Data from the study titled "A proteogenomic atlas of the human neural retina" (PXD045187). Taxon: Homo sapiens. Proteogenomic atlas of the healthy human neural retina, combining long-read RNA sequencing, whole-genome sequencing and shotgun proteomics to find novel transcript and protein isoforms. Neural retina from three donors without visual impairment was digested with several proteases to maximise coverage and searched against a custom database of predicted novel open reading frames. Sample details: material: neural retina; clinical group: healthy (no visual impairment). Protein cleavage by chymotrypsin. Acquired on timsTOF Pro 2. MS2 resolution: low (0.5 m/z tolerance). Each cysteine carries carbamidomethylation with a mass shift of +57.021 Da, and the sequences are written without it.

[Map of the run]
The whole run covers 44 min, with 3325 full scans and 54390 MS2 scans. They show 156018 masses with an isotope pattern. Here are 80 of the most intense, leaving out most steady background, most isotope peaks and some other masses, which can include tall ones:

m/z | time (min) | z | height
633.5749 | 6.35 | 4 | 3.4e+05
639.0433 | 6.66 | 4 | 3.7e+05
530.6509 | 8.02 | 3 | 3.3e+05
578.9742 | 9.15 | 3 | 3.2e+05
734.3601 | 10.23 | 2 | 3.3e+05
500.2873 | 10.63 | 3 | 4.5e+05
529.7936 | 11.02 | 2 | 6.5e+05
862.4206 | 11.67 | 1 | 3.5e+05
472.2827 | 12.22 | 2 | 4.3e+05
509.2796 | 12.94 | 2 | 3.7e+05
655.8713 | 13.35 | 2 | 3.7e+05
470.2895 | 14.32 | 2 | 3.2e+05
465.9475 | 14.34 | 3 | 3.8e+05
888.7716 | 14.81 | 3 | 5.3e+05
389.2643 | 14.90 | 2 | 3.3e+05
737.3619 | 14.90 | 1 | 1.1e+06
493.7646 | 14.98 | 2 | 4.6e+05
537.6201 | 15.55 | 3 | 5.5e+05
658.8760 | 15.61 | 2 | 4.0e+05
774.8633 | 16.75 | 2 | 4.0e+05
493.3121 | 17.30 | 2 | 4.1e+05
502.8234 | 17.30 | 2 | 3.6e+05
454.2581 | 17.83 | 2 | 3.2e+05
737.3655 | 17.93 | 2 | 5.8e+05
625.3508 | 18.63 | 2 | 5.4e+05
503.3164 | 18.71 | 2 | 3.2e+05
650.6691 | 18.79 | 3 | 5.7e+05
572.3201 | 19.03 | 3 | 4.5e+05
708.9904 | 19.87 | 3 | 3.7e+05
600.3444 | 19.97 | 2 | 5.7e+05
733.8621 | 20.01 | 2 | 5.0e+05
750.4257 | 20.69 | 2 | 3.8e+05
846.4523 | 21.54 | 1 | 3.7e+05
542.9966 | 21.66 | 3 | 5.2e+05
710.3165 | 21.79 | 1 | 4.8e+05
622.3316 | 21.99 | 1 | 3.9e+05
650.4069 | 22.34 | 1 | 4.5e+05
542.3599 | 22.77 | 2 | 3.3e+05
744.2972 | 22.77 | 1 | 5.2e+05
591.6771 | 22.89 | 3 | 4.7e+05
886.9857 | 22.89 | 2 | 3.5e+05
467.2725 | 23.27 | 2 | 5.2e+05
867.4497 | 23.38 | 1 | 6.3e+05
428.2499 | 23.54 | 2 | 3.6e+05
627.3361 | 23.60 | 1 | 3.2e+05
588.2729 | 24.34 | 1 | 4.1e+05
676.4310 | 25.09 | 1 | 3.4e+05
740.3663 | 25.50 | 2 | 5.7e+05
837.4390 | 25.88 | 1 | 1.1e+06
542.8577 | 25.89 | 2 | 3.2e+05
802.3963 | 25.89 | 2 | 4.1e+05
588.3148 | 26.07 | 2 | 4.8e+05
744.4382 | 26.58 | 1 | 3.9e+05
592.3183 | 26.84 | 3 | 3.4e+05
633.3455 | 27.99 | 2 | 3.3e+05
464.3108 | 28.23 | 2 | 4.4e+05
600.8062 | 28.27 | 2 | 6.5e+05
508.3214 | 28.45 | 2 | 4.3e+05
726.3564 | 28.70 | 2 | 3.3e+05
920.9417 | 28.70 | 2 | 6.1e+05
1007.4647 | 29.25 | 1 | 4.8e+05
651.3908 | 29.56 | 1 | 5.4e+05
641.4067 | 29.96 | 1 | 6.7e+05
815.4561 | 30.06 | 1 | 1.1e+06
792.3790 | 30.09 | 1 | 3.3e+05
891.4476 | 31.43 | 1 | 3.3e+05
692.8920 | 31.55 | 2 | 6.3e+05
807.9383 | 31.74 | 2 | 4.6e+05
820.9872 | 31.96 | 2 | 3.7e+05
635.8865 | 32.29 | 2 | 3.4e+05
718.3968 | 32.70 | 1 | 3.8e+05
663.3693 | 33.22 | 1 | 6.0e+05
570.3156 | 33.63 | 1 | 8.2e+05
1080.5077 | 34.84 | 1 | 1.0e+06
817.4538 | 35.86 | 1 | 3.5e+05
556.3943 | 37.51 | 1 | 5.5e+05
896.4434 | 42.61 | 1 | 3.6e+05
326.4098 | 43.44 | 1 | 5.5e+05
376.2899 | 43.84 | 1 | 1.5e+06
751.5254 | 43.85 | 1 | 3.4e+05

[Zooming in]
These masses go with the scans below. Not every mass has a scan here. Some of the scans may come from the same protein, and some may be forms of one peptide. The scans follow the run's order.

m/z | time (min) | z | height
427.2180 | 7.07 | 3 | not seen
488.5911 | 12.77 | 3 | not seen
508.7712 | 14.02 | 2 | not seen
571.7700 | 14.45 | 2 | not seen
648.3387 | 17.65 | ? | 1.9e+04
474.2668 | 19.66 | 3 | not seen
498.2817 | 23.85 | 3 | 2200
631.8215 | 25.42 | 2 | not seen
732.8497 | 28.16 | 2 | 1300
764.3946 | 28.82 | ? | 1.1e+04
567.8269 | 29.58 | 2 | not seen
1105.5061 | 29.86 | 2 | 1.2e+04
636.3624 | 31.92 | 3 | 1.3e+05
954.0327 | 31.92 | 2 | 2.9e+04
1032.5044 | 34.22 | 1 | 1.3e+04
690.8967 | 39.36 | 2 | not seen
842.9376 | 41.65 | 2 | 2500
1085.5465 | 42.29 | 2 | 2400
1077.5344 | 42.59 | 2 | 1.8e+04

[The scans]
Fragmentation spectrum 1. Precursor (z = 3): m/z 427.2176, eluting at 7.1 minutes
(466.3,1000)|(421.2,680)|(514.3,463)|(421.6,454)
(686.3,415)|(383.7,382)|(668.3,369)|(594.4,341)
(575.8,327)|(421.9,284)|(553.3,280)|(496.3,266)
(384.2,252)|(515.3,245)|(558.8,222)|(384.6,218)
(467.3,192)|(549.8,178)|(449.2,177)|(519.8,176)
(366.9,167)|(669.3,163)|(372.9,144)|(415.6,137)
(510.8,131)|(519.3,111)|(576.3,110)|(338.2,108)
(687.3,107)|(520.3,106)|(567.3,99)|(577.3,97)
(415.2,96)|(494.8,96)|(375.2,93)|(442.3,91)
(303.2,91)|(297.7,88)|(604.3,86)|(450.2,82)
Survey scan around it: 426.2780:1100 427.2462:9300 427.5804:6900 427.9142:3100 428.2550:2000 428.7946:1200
Labelled peaks: 338.2: y2 +RY | 466.3: y3 +Q | 594.4: y4 +K | 383.7: y6++ +GD | 519.3: y8++ +RD | 575.8: y9++ +L | 514.3: b4 | 686.3: b6 +GD | 549.8: b9++ +KQR | 449.2: y3-NH3 | 496.3: b4-H2O | 421.2: parent-H2O+++ | 467.3: y3 isotope | 687.3: b6 isotope
What it could be: {"ELRDGDKQRY": 0.99}
Source protein: Gamma-enolase (ENO2, P09104)

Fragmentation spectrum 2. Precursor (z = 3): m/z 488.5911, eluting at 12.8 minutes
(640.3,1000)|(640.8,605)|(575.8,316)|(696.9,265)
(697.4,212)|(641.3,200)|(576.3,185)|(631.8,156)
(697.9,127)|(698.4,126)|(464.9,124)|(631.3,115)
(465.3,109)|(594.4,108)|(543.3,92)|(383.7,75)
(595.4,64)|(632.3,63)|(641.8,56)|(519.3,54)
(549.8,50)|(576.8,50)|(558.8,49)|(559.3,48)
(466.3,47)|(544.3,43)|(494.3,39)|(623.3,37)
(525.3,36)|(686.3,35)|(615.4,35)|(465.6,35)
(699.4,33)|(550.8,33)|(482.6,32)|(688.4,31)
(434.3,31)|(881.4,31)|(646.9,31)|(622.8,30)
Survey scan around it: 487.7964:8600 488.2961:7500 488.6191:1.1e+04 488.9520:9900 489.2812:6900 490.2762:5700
Relative to scan 1, this peptide measures about 184.12 Da heavier. Shared peaks include scan 1's y4, y6++, y8++ and y9++.
Labelled peaks: 594.4: y4 | 383.7: y6++ +GD | 881.4: y7 +D | 519.3: y8++ +R | 575.8: y9++ +L | 640.3: y10++ +E | 696.9: y11++ +L | 464.9: y11+++ | 631.3: y10-H2O++
What it could be: {"ALELRDGDKQRY": 0.99}
Source protein: Gamma-enolase (ENO2, P09104)

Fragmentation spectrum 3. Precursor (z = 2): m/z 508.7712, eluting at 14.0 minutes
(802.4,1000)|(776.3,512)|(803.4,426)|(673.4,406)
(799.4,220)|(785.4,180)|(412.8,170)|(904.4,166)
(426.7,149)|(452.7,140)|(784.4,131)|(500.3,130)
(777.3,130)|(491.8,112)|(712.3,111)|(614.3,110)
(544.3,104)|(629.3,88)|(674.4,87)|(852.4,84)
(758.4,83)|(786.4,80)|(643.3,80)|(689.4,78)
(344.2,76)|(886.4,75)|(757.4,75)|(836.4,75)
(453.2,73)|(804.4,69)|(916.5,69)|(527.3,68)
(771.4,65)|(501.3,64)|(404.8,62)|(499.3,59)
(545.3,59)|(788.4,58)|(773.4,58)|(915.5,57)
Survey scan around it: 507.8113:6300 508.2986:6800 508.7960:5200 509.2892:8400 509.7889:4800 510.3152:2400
Labelled peaks: 544.3: y4 | 673.4: y5 +E | 802.4: y6 +E | 915.5: y7 +L | 344.2: b3 +TLE | 629.3: b5 +ER | 757.4: b6 +Q | 527.3: y4-NH3 | 784.4: y6-H2O | 785.4: y6-NH3 | 674.4: y5 isotope | 786.4: y6-NH3 isotope | 803.4: y6 isotope
What it could be: {"TLEERQQL": 0.60, "TLEERQLQ": 0.35}
Source protein: NADP-dependent malic enzyme (ME1, P48163), if the peptide is right

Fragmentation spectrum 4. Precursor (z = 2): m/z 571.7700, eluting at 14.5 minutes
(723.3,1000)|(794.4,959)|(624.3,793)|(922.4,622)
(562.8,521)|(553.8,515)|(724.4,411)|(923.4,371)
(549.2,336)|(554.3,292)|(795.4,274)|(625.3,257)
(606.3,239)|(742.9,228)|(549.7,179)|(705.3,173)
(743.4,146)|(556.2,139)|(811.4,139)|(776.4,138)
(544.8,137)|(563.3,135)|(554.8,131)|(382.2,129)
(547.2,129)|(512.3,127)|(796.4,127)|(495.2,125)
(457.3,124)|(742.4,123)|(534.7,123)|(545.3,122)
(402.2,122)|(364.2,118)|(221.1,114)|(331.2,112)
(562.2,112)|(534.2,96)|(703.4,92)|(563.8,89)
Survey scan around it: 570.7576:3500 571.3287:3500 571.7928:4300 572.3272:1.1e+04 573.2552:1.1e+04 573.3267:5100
Labelled peaks: 221.1: y2 +TT | 382.2: b3 +EHD | 495.2: b4 +L | 624.3: b5 +E | 723.3: b6 +V | 794.4: b7 +A | 922.4: b8 +Q | 512.3: b9++ +T | 331.2: y3-H2O | 402.2: y4-H2O | 743.4: y7-H2O | 364.2: b3-H2O | 606.3: b5-H2O | 705.3: b6-H2O | 776.4: b7-H2O | 562.8: parent-H2O++ | 625.3: b5 isotope | 724.4: b6 isotope | 795.4: b7 isotope | 923.4: b8 isotope
What it could be: {"EHDLEVAQTT": 0.99}
Source protein: GTP-binding nuclear protein Ran (RAN, P62826)

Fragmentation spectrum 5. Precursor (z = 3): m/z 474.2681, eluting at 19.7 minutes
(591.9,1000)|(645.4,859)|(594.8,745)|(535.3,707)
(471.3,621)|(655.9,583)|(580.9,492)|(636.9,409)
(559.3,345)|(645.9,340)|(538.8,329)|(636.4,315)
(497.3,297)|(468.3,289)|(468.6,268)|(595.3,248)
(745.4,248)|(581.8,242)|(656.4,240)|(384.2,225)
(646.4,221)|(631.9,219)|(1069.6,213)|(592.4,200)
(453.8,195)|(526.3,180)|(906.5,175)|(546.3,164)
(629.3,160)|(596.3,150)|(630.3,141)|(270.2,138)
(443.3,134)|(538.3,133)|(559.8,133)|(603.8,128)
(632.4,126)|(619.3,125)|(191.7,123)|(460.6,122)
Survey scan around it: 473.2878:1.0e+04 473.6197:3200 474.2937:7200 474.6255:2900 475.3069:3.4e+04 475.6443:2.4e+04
Labelled peaks: 471.3: b5 | 906.5: b9 | 453.8: b9++ | 559.3: b12++ +PGG | 594.8: b13++ +A | 645.4: b14++ +T | 497.3: y6-H2O | 636.4: b14-H2O++ | 443.3: a5 | 468.3: parent-H2O+++
What it could be: {"GERGAPPKIPGGATL": 0.90}
Source protein: Peptidyl-prolyl cis-trans isomerase FKBP2 (FKBP2, P26885)

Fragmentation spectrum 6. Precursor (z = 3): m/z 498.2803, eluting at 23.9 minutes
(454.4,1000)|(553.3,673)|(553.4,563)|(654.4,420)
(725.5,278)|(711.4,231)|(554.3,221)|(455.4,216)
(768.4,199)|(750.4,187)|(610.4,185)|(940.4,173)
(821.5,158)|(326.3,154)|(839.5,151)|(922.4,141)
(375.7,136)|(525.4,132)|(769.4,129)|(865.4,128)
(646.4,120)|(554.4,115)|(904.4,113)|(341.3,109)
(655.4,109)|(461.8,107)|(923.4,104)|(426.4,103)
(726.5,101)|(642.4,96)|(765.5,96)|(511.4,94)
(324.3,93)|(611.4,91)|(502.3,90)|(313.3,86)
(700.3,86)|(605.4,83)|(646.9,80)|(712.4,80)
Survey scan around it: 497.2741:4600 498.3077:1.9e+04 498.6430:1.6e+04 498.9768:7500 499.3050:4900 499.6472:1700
Labelled peaks: 553.3: y5 | 654.4: y6 +T | 711.4: y7 +G | 768.4: y8 +G | 940.4: y10 +GD | 341.3: b3 +KLV | 454.4: b4 +L | 553.4: b5 +V | 610.4: b6 +G | 725.5: b7 +D | 839.5: b9 +GG | 324.3: b3-NH3 | 821.5: b9-H2O | 313.3: a3 | 426.4: a4 | 525.4: a5 | 461.8: b10-H2O++ or y10-H2O++ | 455.4: b4 isotope | 554.3: b5 isotope | 611.4: b6 isotope | 655.4: y6 isotope | 712.4: y7 isotope | 726.5: b7 isotope | 769.4: y8 isotope
What it could be: {"KLVLVGDGGTGKTTF": 0.99}
Source protein: GTP-binding nuclear protein Ran (RAN, P62826)

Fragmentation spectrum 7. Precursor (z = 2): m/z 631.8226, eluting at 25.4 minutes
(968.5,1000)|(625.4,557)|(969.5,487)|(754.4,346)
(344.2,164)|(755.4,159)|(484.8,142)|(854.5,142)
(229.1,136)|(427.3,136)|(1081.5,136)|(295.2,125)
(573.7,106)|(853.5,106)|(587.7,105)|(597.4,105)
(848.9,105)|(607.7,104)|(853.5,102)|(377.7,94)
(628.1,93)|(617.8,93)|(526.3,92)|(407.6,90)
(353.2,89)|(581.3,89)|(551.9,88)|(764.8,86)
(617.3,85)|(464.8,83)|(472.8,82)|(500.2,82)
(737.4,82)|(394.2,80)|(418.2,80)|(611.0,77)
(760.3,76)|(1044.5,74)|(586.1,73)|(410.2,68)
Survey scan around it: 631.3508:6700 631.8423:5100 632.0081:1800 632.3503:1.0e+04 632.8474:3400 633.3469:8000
Labelled peaks: 295.2: y2 +LY | 410.2: y3 +D | 737.4: y6 +VEV | 526.3: b5 | 625.4: b6 +V | 754.4: b7 +E | 377.7: b7++ | 853.5: b8 +V | 427.3: b8++ | 968.5: b9 +D | 484.8: b9++ | 1081.5: b10 +L | 418.2: b8-H2O++ | 597.4: a6 | 755.4: b7 isotope | 969.5: b9 isotope
What it could be: {"RGNPTVEVDLY": 0.99}
Source protein: Gamma-enolase (ENO2, P09104)

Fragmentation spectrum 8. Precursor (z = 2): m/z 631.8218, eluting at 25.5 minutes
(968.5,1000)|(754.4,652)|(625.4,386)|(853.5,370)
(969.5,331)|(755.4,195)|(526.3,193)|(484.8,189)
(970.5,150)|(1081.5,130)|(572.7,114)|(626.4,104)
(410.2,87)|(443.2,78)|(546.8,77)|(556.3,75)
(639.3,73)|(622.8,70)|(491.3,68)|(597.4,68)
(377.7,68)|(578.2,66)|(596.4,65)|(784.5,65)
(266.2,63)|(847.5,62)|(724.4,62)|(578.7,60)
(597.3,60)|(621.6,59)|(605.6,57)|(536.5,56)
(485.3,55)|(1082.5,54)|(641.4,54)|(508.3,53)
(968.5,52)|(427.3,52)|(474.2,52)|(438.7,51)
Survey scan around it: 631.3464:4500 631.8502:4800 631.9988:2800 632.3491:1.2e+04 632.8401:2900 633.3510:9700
The same precursor as scan 7 and at about the same time. The peaks in common include that scan's b5, b6, b7, b8, b9, b9++, b10 and y3.
Labelled peaks: 410.2: y3 +DLY | 526.3: b5 | 625.4: b6 +V | 754.4: b7 +E | 853.5: b8 +V | 968.5: b9 +D | 484.8: b9++ | 1081.5: b10 +L | 491.3: y4-H2O | 508.3: b5-H2O | 597.4: a6 | 622.8: parent-H2O++ | 626.4: b6 isotope | 755.4: b7 isotope | 1082.5: b10 isotope
What it could be: {"RGNPTVEVDLY": 0.99}
Source protein: Gamma-enolase (ENO2, P09104)

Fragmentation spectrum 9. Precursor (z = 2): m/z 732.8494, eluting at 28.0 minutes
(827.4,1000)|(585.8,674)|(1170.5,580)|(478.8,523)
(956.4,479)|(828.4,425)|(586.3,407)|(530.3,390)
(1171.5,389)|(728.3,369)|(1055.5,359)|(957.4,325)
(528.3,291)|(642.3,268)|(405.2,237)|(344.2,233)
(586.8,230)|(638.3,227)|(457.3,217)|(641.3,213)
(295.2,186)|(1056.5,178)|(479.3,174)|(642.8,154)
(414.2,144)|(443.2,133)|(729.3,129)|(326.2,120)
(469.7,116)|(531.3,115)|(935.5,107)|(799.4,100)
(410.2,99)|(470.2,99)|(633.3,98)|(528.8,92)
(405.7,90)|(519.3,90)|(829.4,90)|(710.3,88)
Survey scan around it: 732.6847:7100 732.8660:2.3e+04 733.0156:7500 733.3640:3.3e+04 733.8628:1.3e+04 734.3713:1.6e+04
Relative to scan 7, this peptide measures about 202.05 Da heavier. Recurring here: that scan's y2 and y3. Shifted by that mass, divided by the ion's charge: that scan's b5 to 728.3 (b7 here), b6 to 827.4 (b8 here), b7 to 956.4 (b9 here), b7++ to 478.8 (b9++ here), b8 to 1055.5 (b10 here).
Labelled peaks: 295.2: y2 +LY | 410.2: y3 +D | 638.3: y5 +EV | 935.5: y8 +PTV | 530.3: b5 | 728.3: b7 +PT | 827.4: b8 +V | 414.2: b8++ | 956.4: b9 +E | 478.8: b9++ | 1055.5: b10 +V | 528.3: b10++ | 1170.5: b11 +D | 585.8: b11++ | 642.3: b12++ +L | 710.3: b7-H2O | 799.4: a8 | 531.3: b5 isotope | 729.3: b7 isotope | 828.4: b8 isotope | 957.4: b9 isotope | 1056.5: b10 isotope | 1171.5: b11 isotope
What it could be: {"DSRGNPTVEVDLY": 0.99}
Source protein: Gamma-enolase (ENO2, P09104)

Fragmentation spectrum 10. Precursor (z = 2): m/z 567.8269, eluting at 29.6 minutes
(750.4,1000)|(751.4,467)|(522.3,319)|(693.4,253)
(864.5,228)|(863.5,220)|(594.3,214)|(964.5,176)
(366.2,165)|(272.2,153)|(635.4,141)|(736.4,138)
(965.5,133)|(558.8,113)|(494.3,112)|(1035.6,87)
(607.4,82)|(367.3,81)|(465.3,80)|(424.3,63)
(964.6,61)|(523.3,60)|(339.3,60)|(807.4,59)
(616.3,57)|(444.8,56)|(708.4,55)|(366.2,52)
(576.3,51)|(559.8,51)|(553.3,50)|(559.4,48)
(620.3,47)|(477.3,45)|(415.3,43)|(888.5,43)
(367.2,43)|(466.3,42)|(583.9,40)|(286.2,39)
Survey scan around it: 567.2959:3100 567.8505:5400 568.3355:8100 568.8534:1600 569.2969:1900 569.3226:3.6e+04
Labelled peaks: 366.2: y3 +HPL | 465.3: y4 +V | 594.3: y5 +E | 693.4: y6 +V | 750.4: y7 +G | 863.5: y8 +L | 964.5: y9 +T | 1035.6: y10 +A | 272.2: b3 +VAT | 576.3: y5-H2O | 424.3: b5-H2O | 888.5: b9-H2O | 558.8: parent-H2O++ | 751.4: y7 isotope
What it could be: {"VATLGVEVHPL": 0.99}
Source protein: GTP-binding nuclear protein Ran (RAN, P62826)

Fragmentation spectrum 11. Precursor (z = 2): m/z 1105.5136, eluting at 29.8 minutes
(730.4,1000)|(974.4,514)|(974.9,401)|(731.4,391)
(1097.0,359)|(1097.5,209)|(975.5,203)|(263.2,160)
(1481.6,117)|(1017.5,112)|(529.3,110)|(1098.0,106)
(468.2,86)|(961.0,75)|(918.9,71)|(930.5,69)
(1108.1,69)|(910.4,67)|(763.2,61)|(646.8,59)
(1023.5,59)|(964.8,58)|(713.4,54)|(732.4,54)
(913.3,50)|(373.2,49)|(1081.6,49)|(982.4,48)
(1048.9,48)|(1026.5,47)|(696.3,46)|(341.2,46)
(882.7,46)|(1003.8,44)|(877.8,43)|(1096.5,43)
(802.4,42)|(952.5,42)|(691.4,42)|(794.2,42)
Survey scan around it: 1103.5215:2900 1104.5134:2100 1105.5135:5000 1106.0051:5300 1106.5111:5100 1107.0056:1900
Labelled peaks: 263.2: y2 +PF | 730.4: y6 | 930.5: y8 +SL | 1017.5: y9 +S | 1026.5: y18++ | 529.3: b5 | 802.4: b8 +DGT | 910.4: b17++ | 974.4: b18++ +Q | 373.2: y3-H2O | 713.4: y6-NH3 | 1097.0: parent-H2O++ | 1097.5: parent-NH3++ | 731.4: y6 isotope
What it could be: {"TGKLEDGTEFDSSLPQNQPF": 0.90}
Source protein: Peptidyl-prolyl cis-trans isomerase FKBP2 (FKBP2, P26885)

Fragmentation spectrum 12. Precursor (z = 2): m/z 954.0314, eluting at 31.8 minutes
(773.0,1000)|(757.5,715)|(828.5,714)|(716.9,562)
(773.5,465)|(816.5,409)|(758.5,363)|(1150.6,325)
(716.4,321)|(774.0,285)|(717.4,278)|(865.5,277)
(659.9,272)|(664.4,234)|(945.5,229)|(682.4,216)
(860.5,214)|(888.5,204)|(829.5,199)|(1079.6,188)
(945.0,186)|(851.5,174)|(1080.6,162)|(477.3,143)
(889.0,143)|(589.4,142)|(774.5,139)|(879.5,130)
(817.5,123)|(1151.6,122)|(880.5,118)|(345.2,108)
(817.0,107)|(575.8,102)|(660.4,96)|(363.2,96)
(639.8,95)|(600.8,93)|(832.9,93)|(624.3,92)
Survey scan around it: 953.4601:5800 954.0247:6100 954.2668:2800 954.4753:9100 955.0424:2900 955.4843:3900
Labelled peaks: 363.2: y4 | 589.4: y6 +LI | 660.4: y7 +A | 757.5: y8 +P | 828.5: y9 +A | 664.4: b6 | 865.5: b8 +NS | 1079.6: b10 +TI | 1150.6: b11 +A | 575.8: b11++ | 624.3: b12++ +P | 659.9: b13++ +A | 716.4: b14++ +L | 773.0: b15++ +I | 816.5: b16++ +S | 888.5: b18++ +SG | 345.2: y4-H2O | 945.0: parent-H2O++ | 758.5: y8 isotope | 829.5: y9 isotope | 1080.6: b10 isotope | 1151.6: b11 isotope
What it could be: {"KAVDHINSTIAPALISSGL": 0.99}
Source protein: Gamma-enolase (ENO2, P09104)

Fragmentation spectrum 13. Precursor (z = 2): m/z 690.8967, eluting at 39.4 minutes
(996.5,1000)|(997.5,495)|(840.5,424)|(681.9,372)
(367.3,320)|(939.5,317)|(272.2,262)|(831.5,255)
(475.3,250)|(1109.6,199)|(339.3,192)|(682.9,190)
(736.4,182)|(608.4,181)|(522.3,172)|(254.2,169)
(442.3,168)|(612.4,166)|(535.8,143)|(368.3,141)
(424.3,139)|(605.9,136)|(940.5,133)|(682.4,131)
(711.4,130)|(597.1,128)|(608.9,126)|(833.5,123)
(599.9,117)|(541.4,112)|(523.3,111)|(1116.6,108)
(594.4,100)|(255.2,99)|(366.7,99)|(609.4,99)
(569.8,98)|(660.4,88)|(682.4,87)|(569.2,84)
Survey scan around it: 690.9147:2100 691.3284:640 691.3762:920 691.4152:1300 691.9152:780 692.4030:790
Against scan 10, the neutral mass is about 246.14 Da heavier. Recurring here: scan 10's b3. Shifted by that mass: scan 10's y3 to 612.4 (y5 here), y4 to 711.4 (y6 here), y5 to 840.5 (y7 here), y6 to 939.5 (y8 here), y7 to 996.5 (y9 here).
Labelled peaks: 475.3: y4 | 612.4: y5 +H | 711.4: y6 +V | 840.5: y7 +E | 939.5: y8 +V | 996.5: y9 +G | 1109.6: y10 +L | 605.9: y11++ +T | 272.2: b3 +VAT | 442.3: b5 +LG | 541.4: b6 +V | 1116.6: b11 | 608.4: b12++ +V | 594.4: y5-H2O | 254.2: b3-H2O | 367.3: b4-H2O | 424.3: b5-H2O | 681.9: parent-H2O++ | 940.5: y8 isotope | 997.5: y9 isotope
What it could be: {"VATLGVEVHPLVF": 0.99}
Source protein: GTP-binding nuclear protein Ran (RAN, P62826)

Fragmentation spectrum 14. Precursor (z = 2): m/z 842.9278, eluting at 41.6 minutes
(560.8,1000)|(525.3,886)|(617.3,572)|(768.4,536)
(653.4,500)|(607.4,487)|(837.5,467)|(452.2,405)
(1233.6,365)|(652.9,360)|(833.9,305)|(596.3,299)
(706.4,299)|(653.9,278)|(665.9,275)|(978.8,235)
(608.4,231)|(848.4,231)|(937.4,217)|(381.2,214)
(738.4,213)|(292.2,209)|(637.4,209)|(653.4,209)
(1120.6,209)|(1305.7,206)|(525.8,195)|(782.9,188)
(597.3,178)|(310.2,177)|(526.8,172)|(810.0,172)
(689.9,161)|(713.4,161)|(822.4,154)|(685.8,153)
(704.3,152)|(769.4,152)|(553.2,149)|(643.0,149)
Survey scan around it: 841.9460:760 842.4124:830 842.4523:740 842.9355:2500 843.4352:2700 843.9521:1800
Labelled peaks: 310.2: y2 +QY | 381.2: y3 +A | 452.2: y4 +A | 848.4: y8 | 607.4: b6 | 706.4: b7 +V | 837.5: b8 +M | 1120.6: b11 +DPA | 1233.6: b12 +L | 292.2: y2-H2O | 833.9: parent-H2O++ | 608.4: b6 isotope
What it could be: {"LAPPEVVMDPALAAQY": 0.90}
Source protein: GTP-binding nuclear protein Ran (RAN, P62826)

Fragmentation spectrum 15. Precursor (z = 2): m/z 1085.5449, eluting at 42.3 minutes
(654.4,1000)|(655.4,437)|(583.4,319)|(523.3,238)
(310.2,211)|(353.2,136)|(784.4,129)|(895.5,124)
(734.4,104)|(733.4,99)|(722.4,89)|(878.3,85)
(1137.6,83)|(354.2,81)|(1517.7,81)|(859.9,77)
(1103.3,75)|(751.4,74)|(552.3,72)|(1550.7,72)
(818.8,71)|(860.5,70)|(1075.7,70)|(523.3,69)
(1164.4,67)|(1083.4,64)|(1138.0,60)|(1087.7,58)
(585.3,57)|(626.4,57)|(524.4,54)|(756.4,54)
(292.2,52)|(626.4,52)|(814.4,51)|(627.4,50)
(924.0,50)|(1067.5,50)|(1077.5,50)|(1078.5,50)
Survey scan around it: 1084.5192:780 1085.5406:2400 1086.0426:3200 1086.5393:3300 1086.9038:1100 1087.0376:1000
Labelled peaks: 310.2: y2 +QY | 583.4: b6 | 654.4: b7 +A | 751.4: b8 +P | 292.2: y2-H2O | 1077.5: y10-NH3 | 734.4: b8-NH3 | 1517.7: b15-NH3 | 626.4: a7 | 733.4: y7 or b8-H2O | 655.4: b7 isotope
What it could be: {"VAMPALAPPEVVM[Oxidation]DPALAAQY": 0.90}
Source protein: GTP-binding nuclear protein Ran (RAN, P62826)

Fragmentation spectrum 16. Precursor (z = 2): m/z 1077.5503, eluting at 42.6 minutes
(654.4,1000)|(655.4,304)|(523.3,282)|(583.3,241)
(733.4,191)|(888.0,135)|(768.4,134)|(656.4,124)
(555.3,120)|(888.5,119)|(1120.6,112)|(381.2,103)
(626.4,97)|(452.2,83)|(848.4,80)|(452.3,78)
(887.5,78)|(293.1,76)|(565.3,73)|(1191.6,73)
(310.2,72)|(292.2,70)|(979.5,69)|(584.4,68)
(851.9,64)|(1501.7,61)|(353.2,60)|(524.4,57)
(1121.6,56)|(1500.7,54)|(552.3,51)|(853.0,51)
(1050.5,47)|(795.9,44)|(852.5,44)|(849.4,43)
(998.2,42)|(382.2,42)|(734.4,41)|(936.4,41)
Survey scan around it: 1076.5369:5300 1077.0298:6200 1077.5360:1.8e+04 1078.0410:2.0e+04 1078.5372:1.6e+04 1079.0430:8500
Against scan 15, the neutral mass is about 15.99 Da lighter. Shared peaks include scan 15's b6, b7 and y2.
Labelled peaks: 310.2: y2 +QY | 979.5: y9 | 583.3: b6 | 654.4: b7 +A | 292.2: y2-H2O | 293.1: y2-NH3 | 555.3: a6 | 626.4: a7 | 381.2: y3 or b4-H2O | 452.2: y4 or b5-H2O | 733.4: y7 or b8-H2O | 584.4: b6 isotope | 655.4: b7 isotope
What it could be: {"VAMPALAPPEVVMDPALAAQY": 0.90}
Source protein: GTP-binding nuclear protein Ran (RAN, P62826)

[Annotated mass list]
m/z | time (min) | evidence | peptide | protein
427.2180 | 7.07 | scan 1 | ELRDGDKQRY | ENO2
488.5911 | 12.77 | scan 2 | ALELRDGDKQRY | ENO2
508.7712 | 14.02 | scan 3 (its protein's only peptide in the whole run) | TLEERQQL (uncertain) | ME1, if the peptide is right (rests on one peptide)
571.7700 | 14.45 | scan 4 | EHDLEVAQTT | RAN
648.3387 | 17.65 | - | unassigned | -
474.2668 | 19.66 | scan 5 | GERGAPPKIPGGATL | FKBP2
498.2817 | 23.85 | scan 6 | KLVLVGDGGTGKTTF | RAN
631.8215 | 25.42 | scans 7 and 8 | RGNPTVEVDLY | ENO2
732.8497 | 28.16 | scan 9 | DSRGNPTVEVDLY | ENO2
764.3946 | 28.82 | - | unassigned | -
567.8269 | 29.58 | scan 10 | VATLGVEVHPL | RAN
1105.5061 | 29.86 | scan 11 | TGKLEDGTEFDSSLPQNQPF | FKBP2
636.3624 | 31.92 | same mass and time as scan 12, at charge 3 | KAVDHINSTIAPALISSGL | ENO2
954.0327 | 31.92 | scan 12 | KAVDHINSTIAPALISSGL | ENO2
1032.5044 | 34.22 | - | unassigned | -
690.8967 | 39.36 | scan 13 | VATLGVEVHPLVF | RAN
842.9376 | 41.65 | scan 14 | LAPPEVVMDPALAAQY | RAN
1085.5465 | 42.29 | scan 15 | VAMPALAPPEVVM[Oxidation]DPALAAQY | RAN
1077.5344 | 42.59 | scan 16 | VAMPALAPPEVVMDPALAAQY | RAN

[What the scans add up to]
- Scans 1, 2, 7, 8, 9 and 12: 5 peptides of Gamma-enolase (ENO2, P09104). These scans cover residues 13-25, 46-57 and 64-82 of its 434 residues.
- Scans 4, 6, 10, 13, 14, 15 and 16: 6 peptides of GTP-binding nuclear protein Ran (RAN, P62826). These scans cover residues 12-26, 40-52 and 177-207 of its 216 residues.
- Scans 5 and 11: 2 peptides of Peptidyl-prolyl cis-trans isomerase FKBP2 (FKBP2, P26885). These scans cover residues 57-76 and 113-127 of its 142 residues.